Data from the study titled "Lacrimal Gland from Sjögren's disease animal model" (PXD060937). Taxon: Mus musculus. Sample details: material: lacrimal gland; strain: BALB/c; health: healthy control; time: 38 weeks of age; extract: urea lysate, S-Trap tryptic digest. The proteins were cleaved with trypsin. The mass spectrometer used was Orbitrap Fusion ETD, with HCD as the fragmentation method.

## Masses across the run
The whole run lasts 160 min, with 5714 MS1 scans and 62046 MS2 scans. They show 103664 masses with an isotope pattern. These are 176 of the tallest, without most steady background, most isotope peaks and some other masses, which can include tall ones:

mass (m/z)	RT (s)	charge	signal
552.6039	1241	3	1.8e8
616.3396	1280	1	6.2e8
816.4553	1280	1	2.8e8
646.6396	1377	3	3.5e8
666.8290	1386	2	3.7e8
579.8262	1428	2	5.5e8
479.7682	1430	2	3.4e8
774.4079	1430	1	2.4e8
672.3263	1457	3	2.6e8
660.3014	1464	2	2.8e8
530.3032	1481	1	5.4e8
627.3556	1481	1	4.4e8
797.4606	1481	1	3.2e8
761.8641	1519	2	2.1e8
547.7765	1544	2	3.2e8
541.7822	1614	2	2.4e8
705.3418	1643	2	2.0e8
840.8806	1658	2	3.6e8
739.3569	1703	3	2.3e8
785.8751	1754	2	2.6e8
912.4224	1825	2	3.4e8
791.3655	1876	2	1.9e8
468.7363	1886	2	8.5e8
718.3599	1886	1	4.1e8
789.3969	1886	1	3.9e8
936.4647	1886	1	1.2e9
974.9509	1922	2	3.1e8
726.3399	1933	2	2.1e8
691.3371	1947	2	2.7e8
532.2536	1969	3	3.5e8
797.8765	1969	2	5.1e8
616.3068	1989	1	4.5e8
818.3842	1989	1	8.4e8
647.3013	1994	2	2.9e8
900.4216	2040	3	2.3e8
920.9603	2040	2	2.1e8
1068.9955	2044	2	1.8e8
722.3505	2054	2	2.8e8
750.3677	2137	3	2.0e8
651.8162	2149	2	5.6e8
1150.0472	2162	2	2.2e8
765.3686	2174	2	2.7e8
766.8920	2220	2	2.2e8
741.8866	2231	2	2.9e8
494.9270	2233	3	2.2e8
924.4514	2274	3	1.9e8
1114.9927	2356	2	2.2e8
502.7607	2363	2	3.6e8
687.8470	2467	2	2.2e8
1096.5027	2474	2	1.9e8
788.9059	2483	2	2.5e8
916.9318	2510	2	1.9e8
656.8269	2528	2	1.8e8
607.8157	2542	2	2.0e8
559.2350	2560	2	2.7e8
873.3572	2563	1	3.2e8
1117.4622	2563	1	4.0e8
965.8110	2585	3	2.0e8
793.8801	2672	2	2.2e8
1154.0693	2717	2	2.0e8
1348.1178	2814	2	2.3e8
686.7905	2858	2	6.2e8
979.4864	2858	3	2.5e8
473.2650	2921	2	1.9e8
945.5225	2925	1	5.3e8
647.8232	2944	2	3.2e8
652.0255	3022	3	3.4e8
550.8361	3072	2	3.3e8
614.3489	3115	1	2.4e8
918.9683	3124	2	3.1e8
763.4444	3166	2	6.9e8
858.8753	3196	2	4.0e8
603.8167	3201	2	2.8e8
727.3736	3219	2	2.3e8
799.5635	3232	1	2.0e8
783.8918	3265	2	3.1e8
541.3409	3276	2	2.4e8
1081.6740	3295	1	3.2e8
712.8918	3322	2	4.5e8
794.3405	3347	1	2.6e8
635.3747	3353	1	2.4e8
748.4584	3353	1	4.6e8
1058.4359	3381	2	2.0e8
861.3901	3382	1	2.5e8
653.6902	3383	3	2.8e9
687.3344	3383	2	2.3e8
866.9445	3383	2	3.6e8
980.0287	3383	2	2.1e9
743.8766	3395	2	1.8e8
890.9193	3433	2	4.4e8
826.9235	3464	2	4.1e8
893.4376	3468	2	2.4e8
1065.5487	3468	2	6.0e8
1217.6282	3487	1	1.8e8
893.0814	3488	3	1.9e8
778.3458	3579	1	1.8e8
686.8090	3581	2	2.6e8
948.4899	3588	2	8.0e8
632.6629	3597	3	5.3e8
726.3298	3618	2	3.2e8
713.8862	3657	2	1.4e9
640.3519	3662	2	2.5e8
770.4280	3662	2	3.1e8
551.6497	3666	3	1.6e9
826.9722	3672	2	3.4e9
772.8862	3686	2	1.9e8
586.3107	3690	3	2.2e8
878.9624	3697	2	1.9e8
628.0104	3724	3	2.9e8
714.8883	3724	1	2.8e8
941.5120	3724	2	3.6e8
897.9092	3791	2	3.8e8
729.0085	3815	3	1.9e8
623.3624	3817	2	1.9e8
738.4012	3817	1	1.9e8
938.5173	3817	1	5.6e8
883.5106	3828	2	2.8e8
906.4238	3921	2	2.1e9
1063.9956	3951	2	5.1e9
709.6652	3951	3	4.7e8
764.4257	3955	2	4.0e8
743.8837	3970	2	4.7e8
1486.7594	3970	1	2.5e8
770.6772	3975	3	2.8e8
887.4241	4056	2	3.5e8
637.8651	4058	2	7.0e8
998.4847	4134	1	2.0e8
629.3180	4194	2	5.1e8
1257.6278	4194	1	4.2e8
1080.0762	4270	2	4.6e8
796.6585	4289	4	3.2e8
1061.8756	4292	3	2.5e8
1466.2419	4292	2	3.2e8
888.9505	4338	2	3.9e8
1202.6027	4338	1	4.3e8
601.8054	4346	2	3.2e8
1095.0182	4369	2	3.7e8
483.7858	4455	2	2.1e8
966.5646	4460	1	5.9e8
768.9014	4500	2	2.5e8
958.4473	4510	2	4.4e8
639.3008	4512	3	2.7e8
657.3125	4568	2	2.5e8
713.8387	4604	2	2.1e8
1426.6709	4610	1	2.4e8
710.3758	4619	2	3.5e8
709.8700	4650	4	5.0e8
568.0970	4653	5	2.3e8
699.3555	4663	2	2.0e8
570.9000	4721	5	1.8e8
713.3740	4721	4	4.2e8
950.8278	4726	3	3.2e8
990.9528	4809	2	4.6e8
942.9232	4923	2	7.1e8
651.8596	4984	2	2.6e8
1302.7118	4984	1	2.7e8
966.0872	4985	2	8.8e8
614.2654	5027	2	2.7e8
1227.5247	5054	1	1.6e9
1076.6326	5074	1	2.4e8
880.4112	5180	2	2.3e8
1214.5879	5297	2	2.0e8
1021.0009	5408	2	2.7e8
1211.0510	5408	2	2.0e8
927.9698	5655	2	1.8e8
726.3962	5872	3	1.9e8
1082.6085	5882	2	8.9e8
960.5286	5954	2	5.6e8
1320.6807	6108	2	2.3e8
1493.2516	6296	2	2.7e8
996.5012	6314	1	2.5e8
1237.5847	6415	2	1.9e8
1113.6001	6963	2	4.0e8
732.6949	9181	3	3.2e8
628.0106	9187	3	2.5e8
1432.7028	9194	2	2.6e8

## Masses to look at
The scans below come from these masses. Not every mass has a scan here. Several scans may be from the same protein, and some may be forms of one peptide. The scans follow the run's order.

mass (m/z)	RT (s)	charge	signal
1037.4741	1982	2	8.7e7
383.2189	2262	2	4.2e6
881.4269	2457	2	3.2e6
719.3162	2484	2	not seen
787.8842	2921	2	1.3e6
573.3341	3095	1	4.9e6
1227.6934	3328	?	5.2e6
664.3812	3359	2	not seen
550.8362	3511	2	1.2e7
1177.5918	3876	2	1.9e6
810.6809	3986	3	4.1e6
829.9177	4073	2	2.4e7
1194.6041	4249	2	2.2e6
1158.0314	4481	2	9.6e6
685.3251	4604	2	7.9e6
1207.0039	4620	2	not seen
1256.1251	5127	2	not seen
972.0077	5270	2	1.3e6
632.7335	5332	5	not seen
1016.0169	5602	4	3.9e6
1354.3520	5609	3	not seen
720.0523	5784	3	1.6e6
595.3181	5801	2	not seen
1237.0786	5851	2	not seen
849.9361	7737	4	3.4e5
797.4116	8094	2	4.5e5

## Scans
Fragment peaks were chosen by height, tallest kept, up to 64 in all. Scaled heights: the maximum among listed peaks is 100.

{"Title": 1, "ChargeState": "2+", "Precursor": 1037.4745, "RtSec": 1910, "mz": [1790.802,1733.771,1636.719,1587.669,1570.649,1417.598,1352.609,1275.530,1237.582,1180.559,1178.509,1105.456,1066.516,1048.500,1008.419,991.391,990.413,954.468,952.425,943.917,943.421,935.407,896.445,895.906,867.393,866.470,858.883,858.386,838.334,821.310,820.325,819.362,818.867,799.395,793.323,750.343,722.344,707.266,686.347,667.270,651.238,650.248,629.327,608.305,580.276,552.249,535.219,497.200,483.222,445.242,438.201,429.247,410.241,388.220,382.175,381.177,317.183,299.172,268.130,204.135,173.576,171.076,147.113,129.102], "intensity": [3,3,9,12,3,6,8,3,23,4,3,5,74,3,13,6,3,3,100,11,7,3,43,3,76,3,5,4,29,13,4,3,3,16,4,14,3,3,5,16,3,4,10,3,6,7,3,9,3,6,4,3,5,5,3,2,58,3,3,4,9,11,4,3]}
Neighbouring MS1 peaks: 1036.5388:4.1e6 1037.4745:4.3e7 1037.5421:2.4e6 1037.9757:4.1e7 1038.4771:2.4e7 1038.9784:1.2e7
Fragment annotation:
| m/z | ion |
|---|---|
| 129.102 | y1-H2O |
| 147.113 | y1 |
| 667.270 | b6-NH3 |
| 896.445 | b8 |
| 935.407 | y16-H2O^2 |
First choice: KGFTTC[+45.9877]IVTNNWLDDGDK isolated at M+1
ID confidence: 25%
Lower-ranked matches: none of these (75%)

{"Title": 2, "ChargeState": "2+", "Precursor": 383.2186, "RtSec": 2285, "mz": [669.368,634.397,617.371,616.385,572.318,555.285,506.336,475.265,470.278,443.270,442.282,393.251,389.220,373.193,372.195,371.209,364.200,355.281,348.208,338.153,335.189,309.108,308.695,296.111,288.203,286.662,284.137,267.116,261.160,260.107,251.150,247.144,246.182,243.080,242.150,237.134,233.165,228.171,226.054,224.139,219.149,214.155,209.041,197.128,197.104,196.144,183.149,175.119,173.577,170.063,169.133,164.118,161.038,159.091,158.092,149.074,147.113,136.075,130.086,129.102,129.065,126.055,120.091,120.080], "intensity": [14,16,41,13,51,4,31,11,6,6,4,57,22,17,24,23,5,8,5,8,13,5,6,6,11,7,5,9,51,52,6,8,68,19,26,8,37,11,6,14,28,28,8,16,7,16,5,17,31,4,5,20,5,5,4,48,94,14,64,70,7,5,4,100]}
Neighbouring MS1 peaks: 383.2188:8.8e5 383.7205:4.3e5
Fragment annotation: no assignments
First choice: unassigned

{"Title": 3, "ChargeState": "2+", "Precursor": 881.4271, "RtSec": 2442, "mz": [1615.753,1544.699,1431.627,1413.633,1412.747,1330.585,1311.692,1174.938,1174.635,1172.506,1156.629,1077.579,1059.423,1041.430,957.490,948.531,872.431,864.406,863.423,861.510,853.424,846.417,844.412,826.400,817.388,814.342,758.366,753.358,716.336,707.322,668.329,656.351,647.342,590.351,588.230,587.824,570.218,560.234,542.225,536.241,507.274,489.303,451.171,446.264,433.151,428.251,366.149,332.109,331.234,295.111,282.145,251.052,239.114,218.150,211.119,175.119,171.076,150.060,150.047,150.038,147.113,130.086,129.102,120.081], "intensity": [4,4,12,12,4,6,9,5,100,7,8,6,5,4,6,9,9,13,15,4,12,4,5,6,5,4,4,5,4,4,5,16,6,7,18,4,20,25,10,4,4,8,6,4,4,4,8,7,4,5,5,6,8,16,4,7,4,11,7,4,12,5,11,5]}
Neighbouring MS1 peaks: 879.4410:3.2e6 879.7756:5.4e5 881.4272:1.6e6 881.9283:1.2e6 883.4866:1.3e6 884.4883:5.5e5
Fragment annotation:
| m/z | ion |
|---|---|
| 129.102 | y1-H2O |
| 130.086 | y1-NH3 |
| 147.113 | y1 |
| 211.119 | internal TH-CO |
| 218.150 | y2 |
| 239.114 | internal TH |
| 251.052 | b2 |
| 331.234 | y3 |
| 332.109 | b3-H2O |
| 433.151 | b4-H2O |
| 451.171 | b4 |
| 489.303 | y5 |
| 560.234 | a5 |
| 570.218 | b5-H2O |
| 587.824 | y12^2 |
| 588.230 | b5 |
| 590.351 | y6 |
| 647.342 | y13-H2O^2 |
| 656.351 | y13^2 |
| 707.322 | b14-H2O^2 |
| 861.510 | y9 |
| 872.431 | precursor-H2O^2 |
| 948.531 | y10 |
| 1041.430 | b10-H2O |
| 1059.423 | b10 |
| 1077.579 | y11 |
| 1156.629 | y12-H2O |
| 1172.506 | b11 |
| 1174.635 | y12 |
| 1311.692 | y13 |
| 1330.585 | b13 |
| 1412.747 | y14 |
| 1413.633 | b14-H2O |
| 1431.627 | b14 |
| 1544.699 | b15 |
| 1615.753 | b16 |
First choice: C[+45.9877]TVTHPESGTLTGTIAK
ID confidence: 99%

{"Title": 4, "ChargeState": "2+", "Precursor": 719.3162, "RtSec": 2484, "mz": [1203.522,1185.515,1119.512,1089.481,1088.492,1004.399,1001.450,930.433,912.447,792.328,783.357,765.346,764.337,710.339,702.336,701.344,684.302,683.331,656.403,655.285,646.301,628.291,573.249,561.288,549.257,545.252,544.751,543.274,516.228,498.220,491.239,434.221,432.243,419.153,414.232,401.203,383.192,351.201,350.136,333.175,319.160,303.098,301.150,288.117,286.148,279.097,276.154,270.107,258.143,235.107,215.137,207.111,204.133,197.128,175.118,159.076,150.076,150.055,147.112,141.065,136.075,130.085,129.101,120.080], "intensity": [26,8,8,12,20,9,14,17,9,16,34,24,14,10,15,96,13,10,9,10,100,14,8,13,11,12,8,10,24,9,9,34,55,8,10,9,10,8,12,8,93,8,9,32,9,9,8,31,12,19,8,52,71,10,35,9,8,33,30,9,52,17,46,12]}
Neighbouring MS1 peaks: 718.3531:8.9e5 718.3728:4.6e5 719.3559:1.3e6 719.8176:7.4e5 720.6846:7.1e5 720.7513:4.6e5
Fragment annotation:
| m/z | ion |
|---|---|
| 120.080 | imm(F) |
| 129.101 | y1-H2O |
| 130.085 | y1-NH3 |
| 136.075 | imm(Y) |
| 141.065 | internal SA-H2O |
| 147.112 | y1 |
| 159.076 | internal SA |
| 207.111 | a2 |
| 235.107 | b2 |
| 258.143 | y2-H2O |
| 270.107 | internal TGE-H2O |
| 276.154 | y2 |
| 279.097 | internal YD |
| 288.117 | internal TGE |
| 333.175 | y3 |
| 350.136 | b3 |
| 419.153 | b4-H2O |
| 434.221 | y4 |
| 544.751 | y10^2 |
| 549.257 | y5 |
| 628.291 | y6-H2O |
| 646.301 | y6 |
| 764.337 | a7 |
| 765.346 | y7-H2O |
| 783.357 | y7 |
| 792.328 | b7 |
| 930.433 | y8 |
| 1001.450 | y9 |
| 1004.399 | b9 |
| 1088.492 | y10 |
| 1185.515 | y11-H2O |
| 1203.522 | y11 |
First choice: AYDSAFHPDTGEK
ID confidence: 99%

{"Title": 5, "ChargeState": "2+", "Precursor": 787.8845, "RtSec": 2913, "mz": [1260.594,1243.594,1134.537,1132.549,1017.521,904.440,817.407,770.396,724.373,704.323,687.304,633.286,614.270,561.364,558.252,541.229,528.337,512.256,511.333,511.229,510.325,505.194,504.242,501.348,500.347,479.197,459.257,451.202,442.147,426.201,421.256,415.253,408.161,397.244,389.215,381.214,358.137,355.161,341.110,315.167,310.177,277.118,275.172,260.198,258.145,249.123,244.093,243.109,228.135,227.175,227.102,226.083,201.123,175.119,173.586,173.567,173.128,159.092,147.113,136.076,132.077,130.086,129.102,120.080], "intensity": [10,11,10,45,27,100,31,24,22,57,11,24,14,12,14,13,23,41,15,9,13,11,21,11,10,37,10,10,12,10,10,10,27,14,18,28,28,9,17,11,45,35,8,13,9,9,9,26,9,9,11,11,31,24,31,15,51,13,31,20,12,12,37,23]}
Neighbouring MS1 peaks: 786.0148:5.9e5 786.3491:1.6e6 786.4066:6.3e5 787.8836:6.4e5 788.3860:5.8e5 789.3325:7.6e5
Fragment annotation:
| m/z | ion |
|---|---|
| 129.102 | y1-H2O |
| 130.086 | y1-NH3 |
| 147.113 | y1 |
| 173.128 | a2 |
| 201.123 | b2 |
| 228.135 | internal LN |
| 243.109 | internal NQ |
| 244.093 | internal QD |
| 258.145 | y2-NH3 |
| 275.172 | y2 |
| 315.167 | b3 |
| 358.137 | internal NQD |
| 389.215 | y3 |
| 426.201 | b4-NH3 |
| 504.242 | y4 |
| 541.229 | b5-NH3 |
| 558.252 | b5 |
| 633.286 | y5 |
| 687.304 | y6-NH3 |
| 704.323 | y6 |
| 817.407 | y7 |
| 904.440 | y8 |
| 1017.521 | y9 |
| 1132.549 | y10 |
| 1243.594 | y11-NH3 |
| 1260.594 | y11 |
First choice: SLNQDISLAEDNQK
ID confidence: 99%

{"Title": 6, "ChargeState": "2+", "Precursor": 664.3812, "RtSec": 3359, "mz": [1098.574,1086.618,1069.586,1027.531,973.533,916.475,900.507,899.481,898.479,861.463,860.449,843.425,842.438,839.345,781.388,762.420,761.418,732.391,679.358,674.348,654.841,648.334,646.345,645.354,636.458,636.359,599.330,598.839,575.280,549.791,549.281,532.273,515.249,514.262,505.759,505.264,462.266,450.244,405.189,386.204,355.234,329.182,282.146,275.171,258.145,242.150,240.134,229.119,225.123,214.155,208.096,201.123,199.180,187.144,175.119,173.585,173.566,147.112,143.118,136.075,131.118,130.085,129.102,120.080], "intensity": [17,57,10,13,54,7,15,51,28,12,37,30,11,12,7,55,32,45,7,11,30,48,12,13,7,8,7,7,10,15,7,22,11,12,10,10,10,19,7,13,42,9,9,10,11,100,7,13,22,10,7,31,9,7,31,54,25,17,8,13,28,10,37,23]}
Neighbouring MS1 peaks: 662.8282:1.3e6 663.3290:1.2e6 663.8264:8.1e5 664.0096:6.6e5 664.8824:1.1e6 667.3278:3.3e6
Fragment annotation:
| m/z | ion |
|---|---|
| 129.102 | y1-H2O |
| 130.085 | y1-NH3 |
| 147.112 | y1 |
| 201.123 | internal SL |
| 214.155 | a2 |
| 225.123 | b2-NH3 |
| 242.150 | b2 |
| 258.145 | y2-NH3 |
| 275.171 | y2 |
| 329.182 | internal LQS |
| 355.234 | b3 |
| 386.204 | y3-H2O |
| 514.262 | y4-H2O |
| 515.249 | y4-NH3 |
| 532.273 | y4 |
| 598.839 | y10-H2O^2 |
| 599.330 | y10-NH3^2 |
| 645.354 | y5 |
| 732.391 | y6 |
| 842.438 | y7-H2O |
| 843.425 | y7-NH3 |
| 860.449 | y7 |
| 973.533 | y8 |
| 1069.586 | y9-NH3 |
| 1086.618 | y9 |
First choice: LQLLQSLQEQK
ID confidence: 99%

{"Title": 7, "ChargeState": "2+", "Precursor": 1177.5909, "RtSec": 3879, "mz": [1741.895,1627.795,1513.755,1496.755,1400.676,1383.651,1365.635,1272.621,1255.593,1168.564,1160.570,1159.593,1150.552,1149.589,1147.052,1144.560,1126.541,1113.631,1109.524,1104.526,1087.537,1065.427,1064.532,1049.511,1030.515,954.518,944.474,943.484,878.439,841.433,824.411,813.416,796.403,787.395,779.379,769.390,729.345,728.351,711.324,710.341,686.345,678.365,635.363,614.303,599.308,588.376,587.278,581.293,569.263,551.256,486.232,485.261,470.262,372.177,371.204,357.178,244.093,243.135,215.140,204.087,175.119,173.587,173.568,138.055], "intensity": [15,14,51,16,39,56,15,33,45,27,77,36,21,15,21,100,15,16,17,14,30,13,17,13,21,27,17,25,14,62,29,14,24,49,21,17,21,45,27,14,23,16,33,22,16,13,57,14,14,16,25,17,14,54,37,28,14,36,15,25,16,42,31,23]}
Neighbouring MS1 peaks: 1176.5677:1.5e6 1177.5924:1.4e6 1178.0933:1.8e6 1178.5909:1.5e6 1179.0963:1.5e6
Fragment annotation:
| m/z | ion |
|---|---|
| 215.140 | a2 |
| 243.135 | b2 |
| 244.093 | internal EN |
| 357.178 | internal LEN |
| 371.204 | y3 |
| 372.177 | b3 |
| 470.262 | internal LENL |
| 485.261 | b4 |
| 486.232 | y4 |
| 569.263 | y5-H2O |
| 587.278 | y5 |
| 614.303 | b5 |
| 686.345 | y6 |
| 710.341 | b6-H2O |
| 711.324 | b6-NH3 |
| 728.351 | b6 |
| 769.390 | y7-H2O |
| 787.395 | y7 |
| 824.411 | b7-NH3 |
| 841.433 | b7 |
| 943.484 | y9 |
| 954.518 | b8 |
| 1030.515 | y10 |
| 1087.537 | y11 |
| 1126.541 | y12-H2O |
| 1144.560 | y12 |
| 1255.593 | y13-NH3 |
| 1272.621 | y13 |
| 1383.651 | y14-NH3 |
| 1400.676 | y14 |
| 1513.755 | y15 |
First choice: IEELENLLQQGGSGVTVTDHSK
ID confidence: 99%

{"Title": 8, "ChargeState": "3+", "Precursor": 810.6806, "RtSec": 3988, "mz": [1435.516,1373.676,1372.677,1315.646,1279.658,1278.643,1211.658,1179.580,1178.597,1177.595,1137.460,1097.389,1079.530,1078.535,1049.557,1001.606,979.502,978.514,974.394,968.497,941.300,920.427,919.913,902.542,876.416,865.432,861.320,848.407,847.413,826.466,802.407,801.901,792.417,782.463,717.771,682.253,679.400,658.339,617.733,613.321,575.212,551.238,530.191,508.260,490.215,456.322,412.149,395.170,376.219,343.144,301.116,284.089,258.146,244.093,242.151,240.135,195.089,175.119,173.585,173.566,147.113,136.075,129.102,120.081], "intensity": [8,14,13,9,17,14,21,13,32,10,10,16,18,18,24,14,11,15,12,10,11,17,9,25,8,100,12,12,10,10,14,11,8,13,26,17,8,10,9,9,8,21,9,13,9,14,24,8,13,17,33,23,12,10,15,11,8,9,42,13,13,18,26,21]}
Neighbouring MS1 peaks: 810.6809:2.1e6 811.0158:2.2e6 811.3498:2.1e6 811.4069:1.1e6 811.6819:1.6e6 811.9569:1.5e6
Fragment annotation:
| m/z | ion |
|---|---|
| 120.081 | imm(F) |
| 129.102 | y1-H2O |
| 136.075 | imm(Y) |
| 147.113 | y1 |
| 195.089 | internal GH |
| 244.093 | internal DQ |
| 258.146 | y2-NH3 |
| 284.089 | b3-NH3 |
| 301.116 | b3 |
| 343.144 | internal PMN |
| 376.219 | y3 |
| 395.170 | internal GHEA |
| 412.149 | b4-NH3 |
| 490.215 | internal PMNF |
| 575.212 | b5-NH3 |
| 617.733 | b11-H2O^2 |
| 658.339 | y11^2 |
| 682.253 | b12-H2O^2 |
| 717.771 | b13-H2O^2 |
| 801.901 | y14^2 |
| 802.407 | y14^2 M+1 |
| 847.413 | y7-H2O |
| 848.407 | y7-NH3 |
| 865.432 | y7 |
| 919.913 | y16^2 |
| 941.300 | b8-H2O |
| 978.514 | y8 |
| 1049.557 | y9 |
| 1097.389 | b10-H2O |
| 1178.597 | y10 |
| 1315.646 | y11 |
| 1372.677 | y12 |
| 1373.676 | y12 M+1 |
| 1435.516 | b13-NH3 |
First choice: QGDQYSC[+45.9877]MVGHEALPMNFTQK
ID confidence: 99%

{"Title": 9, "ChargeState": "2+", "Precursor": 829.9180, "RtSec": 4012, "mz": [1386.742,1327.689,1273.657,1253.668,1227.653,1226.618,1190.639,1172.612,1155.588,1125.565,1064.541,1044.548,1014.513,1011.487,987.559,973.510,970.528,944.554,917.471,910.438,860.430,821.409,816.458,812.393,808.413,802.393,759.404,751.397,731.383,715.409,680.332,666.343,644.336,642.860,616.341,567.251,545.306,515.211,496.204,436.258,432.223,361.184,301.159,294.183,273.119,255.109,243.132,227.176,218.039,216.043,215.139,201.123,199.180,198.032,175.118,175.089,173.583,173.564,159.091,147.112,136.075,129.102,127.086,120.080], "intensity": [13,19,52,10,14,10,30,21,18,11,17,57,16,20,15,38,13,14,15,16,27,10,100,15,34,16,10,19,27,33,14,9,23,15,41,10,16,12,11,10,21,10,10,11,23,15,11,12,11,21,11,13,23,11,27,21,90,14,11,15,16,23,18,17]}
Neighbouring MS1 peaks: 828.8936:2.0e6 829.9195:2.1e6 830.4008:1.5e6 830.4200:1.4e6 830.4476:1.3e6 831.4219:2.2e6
Fragment annotation:
| m/z | ion |
|---|---|
| 120.080 | imm(F) |
| 129.102 | y1-H2O |
| 147.112 | y1 |
| 255.109 | b3-H2O |
| 273.119 | b3 |
| 294.183 | y2 |
| 436.258 | y4 |
| 731.383 | y7 |
| 821.409 | precursor-NH3^2 |
| 860.430 | y8 |
| 973.510 | y9 |
| 1044.548 | y10 |
| 1155.588 | y11-NH3 |
| 1172.612 | y11 |
| 1273.657 | y12 |
| 1386.742 | y13 |
First choice: GSQLTQALESHAAAFK
ID confidence: 90%

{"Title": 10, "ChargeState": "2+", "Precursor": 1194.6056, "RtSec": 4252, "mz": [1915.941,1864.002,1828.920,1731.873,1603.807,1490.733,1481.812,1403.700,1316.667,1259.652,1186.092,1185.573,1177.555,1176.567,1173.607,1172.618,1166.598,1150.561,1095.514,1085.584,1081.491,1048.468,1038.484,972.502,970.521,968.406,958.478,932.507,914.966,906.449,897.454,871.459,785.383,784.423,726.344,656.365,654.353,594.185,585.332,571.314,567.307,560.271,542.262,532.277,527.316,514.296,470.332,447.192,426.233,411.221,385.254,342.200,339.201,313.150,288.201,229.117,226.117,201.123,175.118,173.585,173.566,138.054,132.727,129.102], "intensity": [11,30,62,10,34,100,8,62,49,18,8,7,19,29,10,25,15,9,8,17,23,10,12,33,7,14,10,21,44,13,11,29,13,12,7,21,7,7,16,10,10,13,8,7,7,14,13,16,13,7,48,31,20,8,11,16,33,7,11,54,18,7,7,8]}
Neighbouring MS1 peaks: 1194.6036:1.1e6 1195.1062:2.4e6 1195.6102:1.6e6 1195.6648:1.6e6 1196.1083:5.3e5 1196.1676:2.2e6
Fragment annotation:
| m/z | ion |
|---|---|
| 175.118 | y1 |
| 201.123 | a2 |
| 226.117 | internal PQ |
| 229.117 | b2 |
| 288.201 | y2 |
| 313.150 | internal SPQ |
| 339.201 | internal PQL |
| 342.200 | b3 |
| 385.254 | y3 |
| 411.221 | internal AEPL |
| 426.233 | internal SPQL |
| 514.296 | y4 |
| 532.277 | a5 |
| 542.262 | b5-H2O |
| 560.271 | b5 |
| 585.332 | y5 |
| 656.365 | y6 |
| 784.423 | y7 |
| 785.383 | b7 |
| 871.459 | y8 |
| 906.449 | y18-NH3^2 |
| 914.966 | y18^2 |
| 958.478 | y19^2 |
| 972.502 | y9 |
| 1085.584 | y10 |
| 1172.618 | y11 |
| 1185.573 | precursor-H2O^2 |
| 1186.092 | precursor-NH3^2 |
| 1259.652 | y12 |
| 1316.667 | y13 |
| 1403.700 | y14 |
| 1490.733 | y15 |
| 1603.807 | y16 |
| 1731.873 | y17 |
| 1828.920 | y18 |
| 1915.941 | y19 |
First choice: LDIMSPQLSSGSSLTSQAAEPLR
ID confidence: 99%

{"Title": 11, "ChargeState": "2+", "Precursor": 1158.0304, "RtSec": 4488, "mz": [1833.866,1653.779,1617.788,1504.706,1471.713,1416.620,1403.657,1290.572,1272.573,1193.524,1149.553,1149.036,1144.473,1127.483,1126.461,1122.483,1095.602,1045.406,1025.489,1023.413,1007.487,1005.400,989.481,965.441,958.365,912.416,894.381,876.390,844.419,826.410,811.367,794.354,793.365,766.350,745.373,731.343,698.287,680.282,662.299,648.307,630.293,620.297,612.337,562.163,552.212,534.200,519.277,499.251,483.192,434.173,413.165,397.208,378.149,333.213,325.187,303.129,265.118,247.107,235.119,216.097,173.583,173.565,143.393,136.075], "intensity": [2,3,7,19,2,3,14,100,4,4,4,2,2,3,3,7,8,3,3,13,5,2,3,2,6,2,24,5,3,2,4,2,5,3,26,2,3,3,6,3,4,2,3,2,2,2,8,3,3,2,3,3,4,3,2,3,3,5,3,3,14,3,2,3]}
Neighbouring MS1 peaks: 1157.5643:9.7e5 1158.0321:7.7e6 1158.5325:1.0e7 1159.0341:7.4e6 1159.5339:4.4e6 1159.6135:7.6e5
Fragment annotation:
| m/z | ion |
|---|---|
| 136.075 | imm(Y) |
| 216.097 | internal SQ |
| 247.107 | b2-H2O |
| 265.118 | b2 |
| 303.129 | internal SSQ |
| 333.213 | y3 |
| 378.149 | b3-H2O |
| 397.208 | internal PAVE |
| 413.165 | internal PEGE |
| 434.173 | internal MSSQ |
| 483.192 | b4 |
| 519.277 | y5 |
| 552.212 | b5-H2O |
| 698.287 | b6 |
| 745.373 | y7 |
| 793.365 | b7-H2O |
| 811.367 | b7 |
| 894.381 | y8 |
| 912.416 | b8 |
| 1005.400 | y9-H2O |
| 1007.487 | b9-H2O |
| 1023.413 | y9 |
| 1025.489 | b9 |
| 1122.483 | y10 |
| 1149.036 | precursor-H2O^2 |
| 1193.524 | y11 |
| 1272.573 | y12-H2O |
| 1290.572 | y12 |
| 1403.657 | y13 |
| 1504.706 | y14 |
| 1617.788 | y15 |
First choice: YTMSSQLTLPAVEC[+45.9877]PEGESVK
ID confidence: 99%

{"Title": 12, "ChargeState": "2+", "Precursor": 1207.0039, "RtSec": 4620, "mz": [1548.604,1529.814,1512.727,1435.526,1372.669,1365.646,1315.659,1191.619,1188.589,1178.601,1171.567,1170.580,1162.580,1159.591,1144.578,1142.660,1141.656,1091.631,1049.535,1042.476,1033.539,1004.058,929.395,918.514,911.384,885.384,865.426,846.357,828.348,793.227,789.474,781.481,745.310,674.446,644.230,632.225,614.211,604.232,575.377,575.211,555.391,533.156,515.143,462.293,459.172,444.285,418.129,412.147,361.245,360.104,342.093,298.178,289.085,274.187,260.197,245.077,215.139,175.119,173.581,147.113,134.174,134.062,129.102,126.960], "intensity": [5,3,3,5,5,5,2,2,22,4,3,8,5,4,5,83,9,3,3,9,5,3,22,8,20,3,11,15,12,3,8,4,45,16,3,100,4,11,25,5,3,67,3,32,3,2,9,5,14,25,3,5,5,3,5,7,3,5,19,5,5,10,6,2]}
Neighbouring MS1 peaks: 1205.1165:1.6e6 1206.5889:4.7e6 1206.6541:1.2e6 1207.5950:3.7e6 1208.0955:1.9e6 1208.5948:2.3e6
Relative to scan 8, this peptide measures about 17.03 Da lighter. The peaks in common include scan 8's y1, y7, y9, y10, y11 and y12.
Fragment annotation:
| m/z | ion |
|---|---|
| 129.102 | y1-H2O |
| 147.113 | y1 |
| 412.147 | b4 |
| 575.211 | b5 |
| 644.230 | b6-H2O |
| 793.227 | b7-H2O |
| 865.426 | y7 |
| 911.384 | y16-NH3^2 |
| 1049.535 | y9 |
| 1178.601 | y10 |
| 1315.659 | y11 |
| 1372.669 | y12 |
| 1435.526 | b13 |
| 1548.604 | b14 |
First choice: [-17.0265]-QGDQYSC[+45.9877]MVGHEALPMNFTQK
ID confidence: 90%

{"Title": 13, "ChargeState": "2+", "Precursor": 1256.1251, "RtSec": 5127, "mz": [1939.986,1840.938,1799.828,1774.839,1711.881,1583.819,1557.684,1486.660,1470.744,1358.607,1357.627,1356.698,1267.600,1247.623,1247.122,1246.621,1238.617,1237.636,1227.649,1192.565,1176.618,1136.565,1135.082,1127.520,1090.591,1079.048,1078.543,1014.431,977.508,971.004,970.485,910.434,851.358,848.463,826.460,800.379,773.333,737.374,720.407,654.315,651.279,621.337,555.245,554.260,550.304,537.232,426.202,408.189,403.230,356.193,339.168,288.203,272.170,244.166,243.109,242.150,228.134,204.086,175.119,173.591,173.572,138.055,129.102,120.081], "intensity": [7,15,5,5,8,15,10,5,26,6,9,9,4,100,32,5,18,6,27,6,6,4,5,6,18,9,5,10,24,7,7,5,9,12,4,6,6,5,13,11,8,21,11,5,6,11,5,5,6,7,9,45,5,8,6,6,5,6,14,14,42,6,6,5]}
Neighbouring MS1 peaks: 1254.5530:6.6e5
Fragment annotation:
| m/z | ion |
|---|---|
| 120.081 | imm(F) |
| 175.119 | y1 |
| 228.134 | internal NL |
| 242.150 | internal QL |
| 243.109 | b2 |
| 288.203 | y2 |
| 339.168 | b3-NH3 |
| 356.193 | b3 |
| 403.230 | y3 |
| 426.202 | b4-NH3 |
| 550.304 | y4 |
| 554.260 | b5-H2O |
| 555.245 | b5-NH3 |
| 621.337 | y5 |
| 654.315 | b6-NH3 |
| 720.407 | y6 |
| 800.379 | b7 |
| 848.463 | y7 |
| 910.434 | b8-H2O |
| 977.508 | y8 |
| 1078.543 | y18^2 |
| 1079.048 | y18^2 M+1 |
| 1090.591 | y9 |
| 1135.082 | y19^2 |
| 1227.649 | y10 |
| 1247.122 | precursor-H2O^2 |
| 1247.623 | precursor-NH3^2 |
| 1356.698 | y11 |
| 1470.744 | y12 |
| 1583.819 | y13 |
| 1711.881 | y14 |
| 1774.839 | b15-NH3 |
| 1840.938 | y15 |
| 1939.986 | y16 |
First choice: QNLSEVEQLNEHLEQVAFDLR
ID confidence: 99%

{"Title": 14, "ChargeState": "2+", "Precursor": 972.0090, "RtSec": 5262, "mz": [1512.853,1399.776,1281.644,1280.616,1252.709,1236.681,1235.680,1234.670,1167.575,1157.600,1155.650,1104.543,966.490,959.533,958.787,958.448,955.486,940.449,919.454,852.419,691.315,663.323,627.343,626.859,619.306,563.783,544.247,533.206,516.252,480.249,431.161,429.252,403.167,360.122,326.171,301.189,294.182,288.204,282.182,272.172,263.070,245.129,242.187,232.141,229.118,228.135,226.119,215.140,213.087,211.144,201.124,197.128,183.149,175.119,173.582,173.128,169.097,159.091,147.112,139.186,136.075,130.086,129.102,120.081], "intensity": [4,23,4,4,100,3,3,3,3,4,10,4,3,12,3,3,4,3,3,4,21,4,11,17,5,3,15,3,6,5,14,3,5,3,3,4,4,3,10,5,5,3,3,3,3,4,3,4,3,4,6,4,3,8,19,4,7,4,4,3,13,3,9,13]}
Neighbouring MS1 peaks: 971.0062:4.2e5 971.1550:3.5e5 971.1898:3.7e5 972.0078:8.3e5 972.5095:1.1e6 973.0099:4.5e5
Fragment annotation:
| m/z | ion |
|---|---|
| 120.081 | imm(F) |
| 169.097 | internal PA |
| 175.119 | y1 |
| 183.149 | internal PL-CO |
| 197.128 | internal PV |
| 211.144 | internal PL |
| 213.087 | internal DP |
| 245.129 | y2-NH3 |
| 263.070 | b2 |
| 282.182 | internal PAL |
| 294.182 | internal PPV |
| 360.122 | b3 |
| 403.167 | a4 |
| 429.252 | internal PALF |
| 431.161 | b4 |
| 480.249 | b5-CH4SO |
| 516.252 | a5 |
| 544.247 | b5 |
| 626.859 | y12^2 |
| 663.323 | a6 |
| 691.315 | b6 |
| 959.533 | y9 |
| 966.490 | b9-H2O |
| 1155.650 | y11 |
| 1235.680 | y12-NH3 |
| 1236.681 | y12-NH3 M+1 |
| 1252.709 | y12 |
| 1399.776 | y13 |
| 1512.853 | y14 |
First choice: M[+15.9949]DPALFPPVPLFSGVPSR
ID confidence: 90%

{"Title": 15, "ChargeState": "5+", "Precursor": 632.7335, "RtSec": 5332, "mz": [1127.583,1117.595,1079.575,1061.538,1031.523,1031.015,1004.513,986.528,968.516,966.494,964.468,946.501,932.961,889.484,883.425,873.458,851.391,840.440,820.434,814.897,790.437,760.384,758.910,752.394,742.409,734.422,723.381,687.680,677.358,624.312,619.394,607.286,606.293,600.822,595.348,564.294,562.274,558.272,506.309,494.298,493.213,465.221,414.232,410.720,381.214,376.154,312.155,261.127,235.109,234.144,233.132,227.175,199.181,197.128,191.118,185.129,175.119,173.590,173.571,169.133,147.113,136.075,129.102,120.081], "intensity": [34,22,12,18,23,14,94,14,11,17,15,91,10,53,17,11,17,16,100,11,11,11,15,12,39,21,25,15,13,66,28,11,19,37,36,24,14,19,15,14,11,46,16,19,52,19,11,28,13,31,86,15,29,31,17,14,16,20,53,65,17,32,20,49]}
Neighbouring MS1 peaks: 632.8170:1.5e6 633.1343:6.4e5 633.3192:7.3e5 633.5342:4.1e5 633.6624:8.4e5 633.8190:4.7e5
Fragment annotation:
| m/z | ion |
|---|---|
| 120.081 | imm(F) |
| 175.119 | y1 |
| 465.221 | b5 |
| 506.309 | y4 |
| 562.274 | b6 |
| 564.294 | internal PVVHM |
| 619.394 | y5 |
| 687.680 | y18^3 |
| 734.422 | y6 |
| 760.384 | b8 |
| 814.897 | y14^2 |
| 873.458 | b9 |
| 883.425 | y15^2 |
| 932.961 | y16^2 |
| 946.501 | y8 |
| 1031.015 | y18^2 |
| 1031.523 | y18^2 M+1 |
| 1061.538 | y9 |
First choice: AAHANPPTLLLPVVHMLEGHDPDDLAFLR
ID confidence: 99%

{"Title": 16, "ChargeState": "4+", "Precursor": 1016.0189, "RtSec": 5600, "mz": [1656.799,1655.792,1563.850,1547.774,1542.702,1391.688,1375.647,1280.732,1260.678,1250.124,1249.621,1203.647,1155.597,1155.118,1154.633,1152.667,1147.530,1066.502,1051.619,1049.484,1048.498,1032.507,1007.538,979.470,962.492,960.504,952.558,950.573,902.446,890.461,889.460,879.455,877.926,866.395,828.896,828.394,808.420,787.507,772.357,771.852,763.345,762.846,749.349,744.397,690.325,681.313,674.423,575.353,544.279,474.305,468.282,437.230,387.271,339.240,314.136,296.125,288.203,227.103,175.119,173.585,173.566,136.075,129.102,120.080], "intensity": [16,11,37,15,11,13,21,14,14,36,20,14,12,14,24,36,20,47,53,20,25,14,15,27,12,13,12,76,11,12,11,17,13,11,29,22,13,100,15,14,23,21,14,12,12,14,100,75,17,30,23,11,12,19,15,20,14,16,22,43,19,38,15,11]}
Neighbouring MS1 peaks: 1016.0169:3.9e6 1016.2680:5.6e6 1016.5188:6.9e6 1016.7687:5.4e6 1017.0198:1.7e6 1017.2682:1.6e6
Fragment annotation:
| m/z | ion |
|---|---|
| 120.080 | imm(F) |
| 136.075 | imm(Y) |
| 175.119 | y1 |
| 227.103 | internal PE |
| 288.203 | y2 |
| 296.125 | internal SPE-H2O |
| 314.136 | internal SPE |
| 339.240 | internal PLK |
| 387.271 | y3 |
| 437.230 | b3 |
| 468.282 | internal EPLK |
| 474.305 | y4 |
| 575.353 | y5 |
| 674.423 | y6 |
| 681.313 | b12-H2O^2 |
| 690.325 | b12^2 |
| 762.846 | b13-H2O^2 |
| 763.345 | b13-NH3^2 |
| 771.852 | b13^2 |
| 772.357 | b13^2 M+1 |
| 787.507 | y7 |
| 828.394 | b14^2 |
| 828.896 | b14^2 M+1 |
| 866.395 | b7 |
| 877.926 | b15^2 |
| 950.573 | y8 |
| 979.470 | b8 |
| 1007.538 | y19-NH3^2 |
| 1048.498 | b9-H2O |
| 1049.484 | b9-NH3 |
| 1051.619 | y9 |
| 1066.502 | b9 |
| 1152.667 | y10 |
| 1203.647 | y22^2 |
| 1249.621 | b21^2 |
| 1250.124 | b21^2 M+1 |
| 1280.732 | y12 |
| 1542.702 | b13 |
| 1563.850 | y15 |
| 1655.792 | b14 |
| 1656.799 | b14 M+1 |
First choice: WLHGNEELSPESYLVFEPLKEPGEGATTYLVTSVLR
ID confidence: 99%

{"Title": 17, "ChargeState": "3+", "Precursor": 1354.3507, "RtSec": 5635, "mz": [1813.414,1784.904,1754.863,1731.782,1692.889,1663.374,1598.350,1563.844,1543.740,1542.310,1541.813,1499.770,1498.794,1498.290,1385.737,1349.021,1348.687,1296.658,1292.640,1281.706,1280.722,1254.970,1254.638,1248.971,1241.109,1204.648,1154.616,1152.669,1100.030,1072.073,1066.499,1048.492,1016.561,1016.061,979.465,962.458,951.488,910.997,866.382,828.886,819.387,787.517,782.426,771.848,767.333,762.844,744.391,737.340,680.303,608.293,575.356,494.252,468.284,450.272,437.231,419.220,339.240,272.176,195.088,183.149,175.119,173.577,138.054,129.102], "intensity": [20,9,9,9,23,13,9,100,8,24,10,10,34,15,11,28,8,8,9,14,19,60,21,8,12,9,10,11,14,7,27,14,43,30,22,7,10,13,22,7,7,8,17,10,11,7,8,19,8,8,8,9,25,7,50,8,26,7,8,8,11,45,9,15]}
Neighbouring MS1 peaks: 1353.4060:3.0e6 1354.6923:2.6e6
Same neutral mass as scan 16, in a different charge state. The peaks in common include scan 16's b8, b9, b13^2, y1, y5, y10, y12 and y15.
Fragment annotation:
| m/z | ion |
|---|---|
| 175.119 | y1 |
| 195.088 | internal HG |
| 272.176 | a2 |
| 339.240 | internal PLK |
| 419.220 | b3-H2O |
| 437.231 | b3 |
| 468.284 | internal EPLK |
| 494.252 | b4 |
| 575.356 | y5 |
| 608.293 | b5 |
| 737.340 | b6 |
| 762.844 | b13-H2O^2 |
| 771.848 | b13^2 |
| 782.426 | y15^2 |
| 819.387 | b14-H2O^2 |
| 866.382 | b7 |
| 910.997 | y17^2 |
| 979.465 | b8 |
| 1016.061 | y19^2 |
| 1016.561 | y19^2 M+1 |
| 1048.492 | b9-H2O |
| 1066.499 | b9 |
| 1072.073 | y20-NH3^2 |
| 1152.669 | y10 |
| 1241.109 | b21-NH3^2 |
| 1254.638 | y34^3 |
| 1254.970 | y34^3 M+1 |
| 1280.722 | y12 |
| 1348.687 | precursor-NH3^3 |
| 1349.021 | precursor-NH3^3 M+1 |
| 1498.290 | y27^2 |
| 1498.794 | y27^2 M+1 |
| 1541.813 | y28^2 |
| 1542.310 | y28^2 M+1 |
| 1563.844 | y15 |
| 1598.350 | y29^2 |
| 1692.889 | y16 |
| 1754.863 | b15 |
First choice: WLHGNEELSPESYLVFEPLKEPGEGATTYLVTSVLR
ID confidence: 99%

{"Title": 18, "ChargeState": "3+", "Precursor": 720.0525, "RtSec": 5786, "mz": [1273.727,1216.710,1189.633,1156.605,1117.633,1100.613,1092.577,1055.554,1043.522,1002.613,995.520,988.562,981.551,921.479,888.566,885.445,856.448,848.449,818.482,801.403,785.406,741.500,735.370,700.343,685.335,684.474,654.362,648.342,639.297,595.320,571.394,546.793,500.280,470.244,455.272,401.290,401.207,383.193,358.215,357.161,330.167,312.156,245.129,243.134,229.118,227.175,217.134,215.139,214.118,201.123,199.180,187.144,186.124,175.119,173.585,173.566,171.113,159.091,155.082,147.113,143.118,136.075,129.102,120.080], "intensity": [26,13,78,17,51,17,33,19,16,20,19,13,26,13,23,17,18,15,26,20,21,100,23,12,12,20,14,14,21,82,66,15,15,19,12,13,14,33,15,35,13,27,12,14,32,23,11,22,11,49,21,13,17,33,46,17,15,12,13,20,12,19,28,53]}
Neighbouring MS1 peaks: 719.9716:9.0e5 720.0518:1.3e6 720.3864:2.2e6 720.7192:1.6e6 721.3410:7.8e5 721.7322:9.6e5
Fragment annotation:
| m/z | ion |
|---|---|
| 120.080 | imm(F) |
| 129.102 | y1-H2O |
| 147.113 | y1 |
| 199.180 | a2 |
| 227.175 | b2 |
| 357.161 | internal APGM |
| 358.215 | b3 |
| 470.244 | internal PGMAI |
| 546.793 | y9^2 |
| 595.320 | y10^2 |
| 654.362 | b7 |
| 735.370 | y6 |
| 785.406 | b8 |
| 848.449 | y7 |
| 856.448 | b9 |
| 995.520 | y8 |
| 1092.577 | y9 |
| 1189.633 | y10 |
First choice: ILMAAPGMAIPPFIMNTLEK
ID confidence: 99%
Looks chimeric with: DLTAVSNNAGVDNFGLGLLLR, charge 3, m/z 720.39; its peaks: y1 175.119, b2 229.118, b3 330.167, y3 401.290, y5 571.394, y6 684.474, y7 741.500, y8 888.566, y9 1002.613, y10 1117.633, y11 1216.710, y12 1273.727

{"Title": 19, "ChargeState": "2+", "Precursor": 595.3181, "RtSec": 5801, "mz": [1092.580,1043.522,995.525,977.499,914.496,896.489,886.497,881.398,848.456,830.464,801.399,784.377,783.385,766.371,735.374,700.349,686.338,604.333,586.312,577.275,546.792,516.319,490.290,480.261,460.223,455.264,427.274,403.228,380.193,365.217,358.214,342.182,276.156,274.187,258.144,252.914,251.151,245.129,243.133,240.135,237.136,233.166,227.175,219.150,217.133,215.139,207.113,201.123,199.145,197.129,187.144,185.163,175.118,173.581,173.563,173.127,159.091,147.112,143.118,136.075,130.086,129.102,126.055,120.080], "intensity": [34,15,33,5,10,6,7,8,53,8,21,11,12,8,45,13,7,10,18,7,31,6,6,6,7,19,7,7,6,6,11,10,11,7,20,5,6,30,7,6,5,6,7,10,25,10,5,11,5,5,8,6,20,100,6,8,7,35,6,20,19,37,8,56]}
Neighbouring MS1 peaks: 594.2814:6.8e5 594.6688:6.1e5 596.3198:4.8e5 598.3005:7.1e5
Against scan 18, this peptide measures about 968.51 Da lighter. Recurring here: scan 18's y1, y6, y7, y8, y9 and y9^2.
Fragment annotation:
| m/z | ion |
|---|---|
| 120.080 | imm(F) |
| 129.102 | y1-H2O |
| 130.086 | y1-NH3 |
| 147.112 | y1 |
| 187.144 | internal TL-CO |
| 197.129 | internal TL-H2O |
| 215.139 | internal TL |
| 217.133 | internal PF-CO |
| 243.133 | internal LE |
| 245.129 | internal PF |
| 258.144 | y2-H2O |
| 276.156 | y2 |
| 342.182 | b3 |
| 358.214 | internal PFI |
| 427.274 | a4 |
| 455.264 | b4 |
| 460.223 | internal IMNT |
| 490.290 | y4 |
| 546.792 | y9^2 |
| 586.312 | b5 |
| 604.333 | y5 |
| 700.349 | b6 |
| 735.374 | y6 |
| 783.385 | b7-H2O |
| 784.377 | b7-NH3 |
| 801.399 | b7 |
| 848.456 | y7 |
| 914.496 | b8 |
| 995.525 | y8 |
| 1043.522 | b9 |
| 1092.580 | y9 |
First choice: PPFIMNTLEK
ID confidence: 99%

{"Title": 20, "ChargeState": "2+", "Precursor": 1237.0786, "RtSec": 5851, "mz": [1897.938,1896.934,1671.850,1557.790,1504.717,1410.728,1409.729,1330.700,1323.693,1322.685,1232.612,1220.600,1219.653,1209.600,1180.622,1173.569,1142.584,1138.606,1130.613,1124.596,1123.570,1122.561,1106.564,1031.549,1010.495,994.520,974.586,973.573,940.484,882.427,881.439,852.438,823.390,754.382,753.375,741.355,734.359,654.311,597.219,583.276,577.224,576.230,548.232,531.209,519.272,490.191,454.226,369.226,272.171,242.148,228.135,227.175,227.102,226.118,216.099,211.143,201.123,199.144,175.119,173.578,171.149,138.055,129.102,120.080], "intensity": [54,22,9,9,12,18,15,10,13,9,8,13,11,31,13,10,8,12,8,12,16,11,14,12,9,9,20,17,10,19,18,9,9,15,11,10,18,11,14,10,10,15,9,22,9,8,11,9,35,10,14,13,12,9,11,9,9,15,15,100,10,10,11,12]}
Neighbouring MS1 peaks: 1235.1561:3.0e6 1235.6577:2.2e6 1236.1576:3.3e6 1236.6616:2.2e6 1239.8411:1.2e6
Fragment annotation:
| m/z | ion |
|---|---|
| 120.080 | imm(F) |
| 175.119 | y1 |
| 519.272 | y5 |
| 548.232 | a6 |
| 576.230 | b6 |
| 734.359 | y7 |
| 881.439 | y8 |
| 994.520 | y9 |
| 1122.561 | y10 |
| 1123.570 | y10 M+1 |
| 1209.600 | y11 |
| 1322.685 | y12 |
| 1323.693 | y12 M+1 |
| 1409.729 | y13 |
| 1410.728 | y13 M+1 |
| 1896.934 | y17 |
| 1897.938 | y17 M+1 |
First choice: AC[+45.9877]GANLPENFSISQIFSQAMAAR isolated at M+1
ID confidence: 90%

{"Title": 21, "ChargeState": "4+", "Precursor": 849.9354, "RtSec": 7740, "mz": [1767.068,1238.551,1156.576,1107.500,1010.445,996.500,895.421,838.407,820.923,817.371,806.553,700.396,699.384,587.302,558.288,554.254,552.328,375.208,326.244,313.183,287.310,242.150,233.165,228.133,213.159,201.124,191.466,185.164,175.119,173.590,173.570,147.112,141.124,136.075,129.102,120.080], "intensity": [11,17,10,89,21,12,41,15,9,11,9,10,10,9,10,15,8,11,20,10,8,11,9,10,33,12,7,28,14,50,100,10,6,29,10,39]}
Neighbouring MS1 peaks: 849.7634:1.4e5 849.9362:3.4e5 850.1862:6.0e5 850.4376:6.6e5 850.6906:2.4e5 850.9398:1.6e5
Fragment annotation:
| m/z | ion |
|---|---|
| 120.080 | imm(F) |
| 129.102 | y1-H2O |
| 147.112 | y1 |
| 185.164 | a2 |
| 213.159 | b2 |
| 242.150 | internal LQ |
| 326.244 | b3 |
| 554.254 | y11^2 |
| 699.384 | internal PVVQQF |
| 838.407 | y8 |
| 895.421 | y9 |
| 1010.445 | y10 |
| 1107.500 | y11 |
| 1238.551 | y12 |
First choice: VLIFPVVQQFTEAFVQALQMPDGPTSDSGFK
ID confidence: 90%

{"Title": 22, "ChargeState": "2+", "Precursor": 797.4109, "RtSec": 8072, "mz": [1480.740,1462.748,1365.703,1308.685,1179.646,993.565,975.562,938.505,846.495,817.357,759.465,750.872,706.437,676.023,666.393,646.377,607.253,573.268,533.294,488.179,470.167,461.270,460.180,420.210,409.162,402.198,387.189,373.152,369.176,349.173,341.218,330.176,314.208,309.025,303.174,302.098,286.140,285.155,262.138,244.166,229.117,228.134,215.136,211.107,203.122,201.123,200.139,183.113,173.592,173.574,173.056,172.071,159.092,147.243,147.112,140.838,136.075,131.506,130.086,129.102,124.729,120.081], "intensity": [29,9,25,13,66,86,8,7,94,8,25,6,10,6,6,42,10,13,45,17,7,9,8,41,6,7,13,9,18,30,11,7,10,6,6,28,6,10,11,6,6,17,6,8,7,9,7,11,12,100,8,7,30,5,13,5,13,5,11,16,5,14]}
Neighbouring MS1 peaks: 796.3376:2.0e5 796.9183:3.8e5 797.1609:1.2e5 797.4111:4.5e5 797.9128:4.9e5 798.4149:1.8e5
Fragment annotation: no assignments
First choice: not identified
Seems to contain ions of: INGEWFSILLASDK, charge 2, m/z 796.92; its peaks: y1 147.112, b2 228.134, y2 262.138, b3 285.155, y3 349.173, y4 420.210, y5 533.294, y6 646.377, y7 759.465, y8 846.495, y9 993.565, y10 1179.646, y11 1308.685, y12 1365.703

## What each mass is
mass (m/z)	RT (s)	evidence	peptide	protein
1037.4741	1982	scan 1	KGFTTC[+45.9877]IVTNNWLDDGDK isolated at M+1 (only a guess)	Ephx2, if the peptide is right
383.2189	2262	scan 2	unlabelled	-
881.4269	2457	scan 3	C[+45.9877]TVTHPESGTLTGTIAK	Ig alpha chain C region (P01878)
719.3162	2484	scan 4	AYDSAFHPDTGEK	Sfxn1
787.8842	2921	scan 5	SLNQDISLAEDNQK	Trip11
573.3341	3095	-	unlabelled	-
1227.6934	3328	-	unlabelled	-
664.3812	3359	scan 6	LQLLQSLQEQK	Trip11
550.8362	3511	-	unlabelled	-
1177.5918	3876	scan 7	IEELENLLQQGGSGVTVTDHSK	Trip11
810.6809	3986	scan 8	QGDQYSC[+45.9877]MVGHEALPMNFTQK	Ig alpha chain C region (P01878)
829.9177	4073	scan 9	GSQLTQALESHAAAFK	Mogs
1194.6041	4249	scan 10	LDIMSPQLSSGSSLTSQAAEPLR	Trip11
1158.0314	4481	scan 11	YTMSSQLTLPAVEC[+45.9877]PEGESVK	a variant or close relative of Ig alpha chain C region (P01878)
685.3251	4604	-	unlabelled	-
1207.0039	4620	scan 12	[-17.0265]-QGDQYSC[+45.9877]MVGHEALPMNFTQK	Ig alpha chain C region (P01878)
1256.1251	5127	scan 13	QNLSEVEQLNEHLEQVAFDLR	Trip11
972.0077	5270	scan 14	M[+15.9949]DPALFPPVPLFSGVPSR	Mogs
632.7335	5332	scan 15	AAHANPPTLLLPVVHMLEGHDPDDLAFLR	Mogs
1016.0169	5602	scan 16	WLHGNEELSPESYLVFEPLKEPGEGATTYLVTSVLR	Ig alpha chain C region (P01878)
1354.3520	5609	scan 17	WLHGNEELSPESYLVFEPLKEPGEGATTYLVTSVLR	Ig alpha chain C region (P01878)
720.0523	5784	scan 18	ILMAAPGMAIPPFIMNTLEK	Sfxn1
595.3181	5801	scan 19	PPFIMNTLEK	Sfxn1
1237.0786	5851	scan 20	AC[+45.9877]GANLPENFSISQIFSQAMAAR isolated at M+1	Ephx2
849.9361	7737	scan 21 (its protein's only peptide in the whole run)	VLIFPVVQQFTEAFVQALQMPDGPTSDSGFK	Ipo9 (rests on one peptide)
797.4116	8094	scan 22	unlabelled	-

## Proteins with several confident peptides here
- Scans 3, 8, 11, 12, 16 and 17: 4 peptides of Ig alpha chain C region (P01878) or of its close relatives.
- Scans 4, 18 and 19: 3 peptides of Sideroflexin-1 (Sfxn1, Q99JR1). These scans cover residues 74-86 and 234-253 of its 322 residues.
- Scans 5, 6, 7, 10 and 13: 5 peptides of Thyroid hormone receptor interactor 11 (Trip11, B2RY51). These scans cover residues 265-286, 406-419, 656-676, 924-934 and 1306-1328 of its 1976 residues.
- Scans 9, 14 and 15: 3 peptides of Mannosyl-oligosaccharide glucosidase (Mogs, Q80UM7). These scans cover residues 351-366, 421-438 and 504-532 of its 834 residues.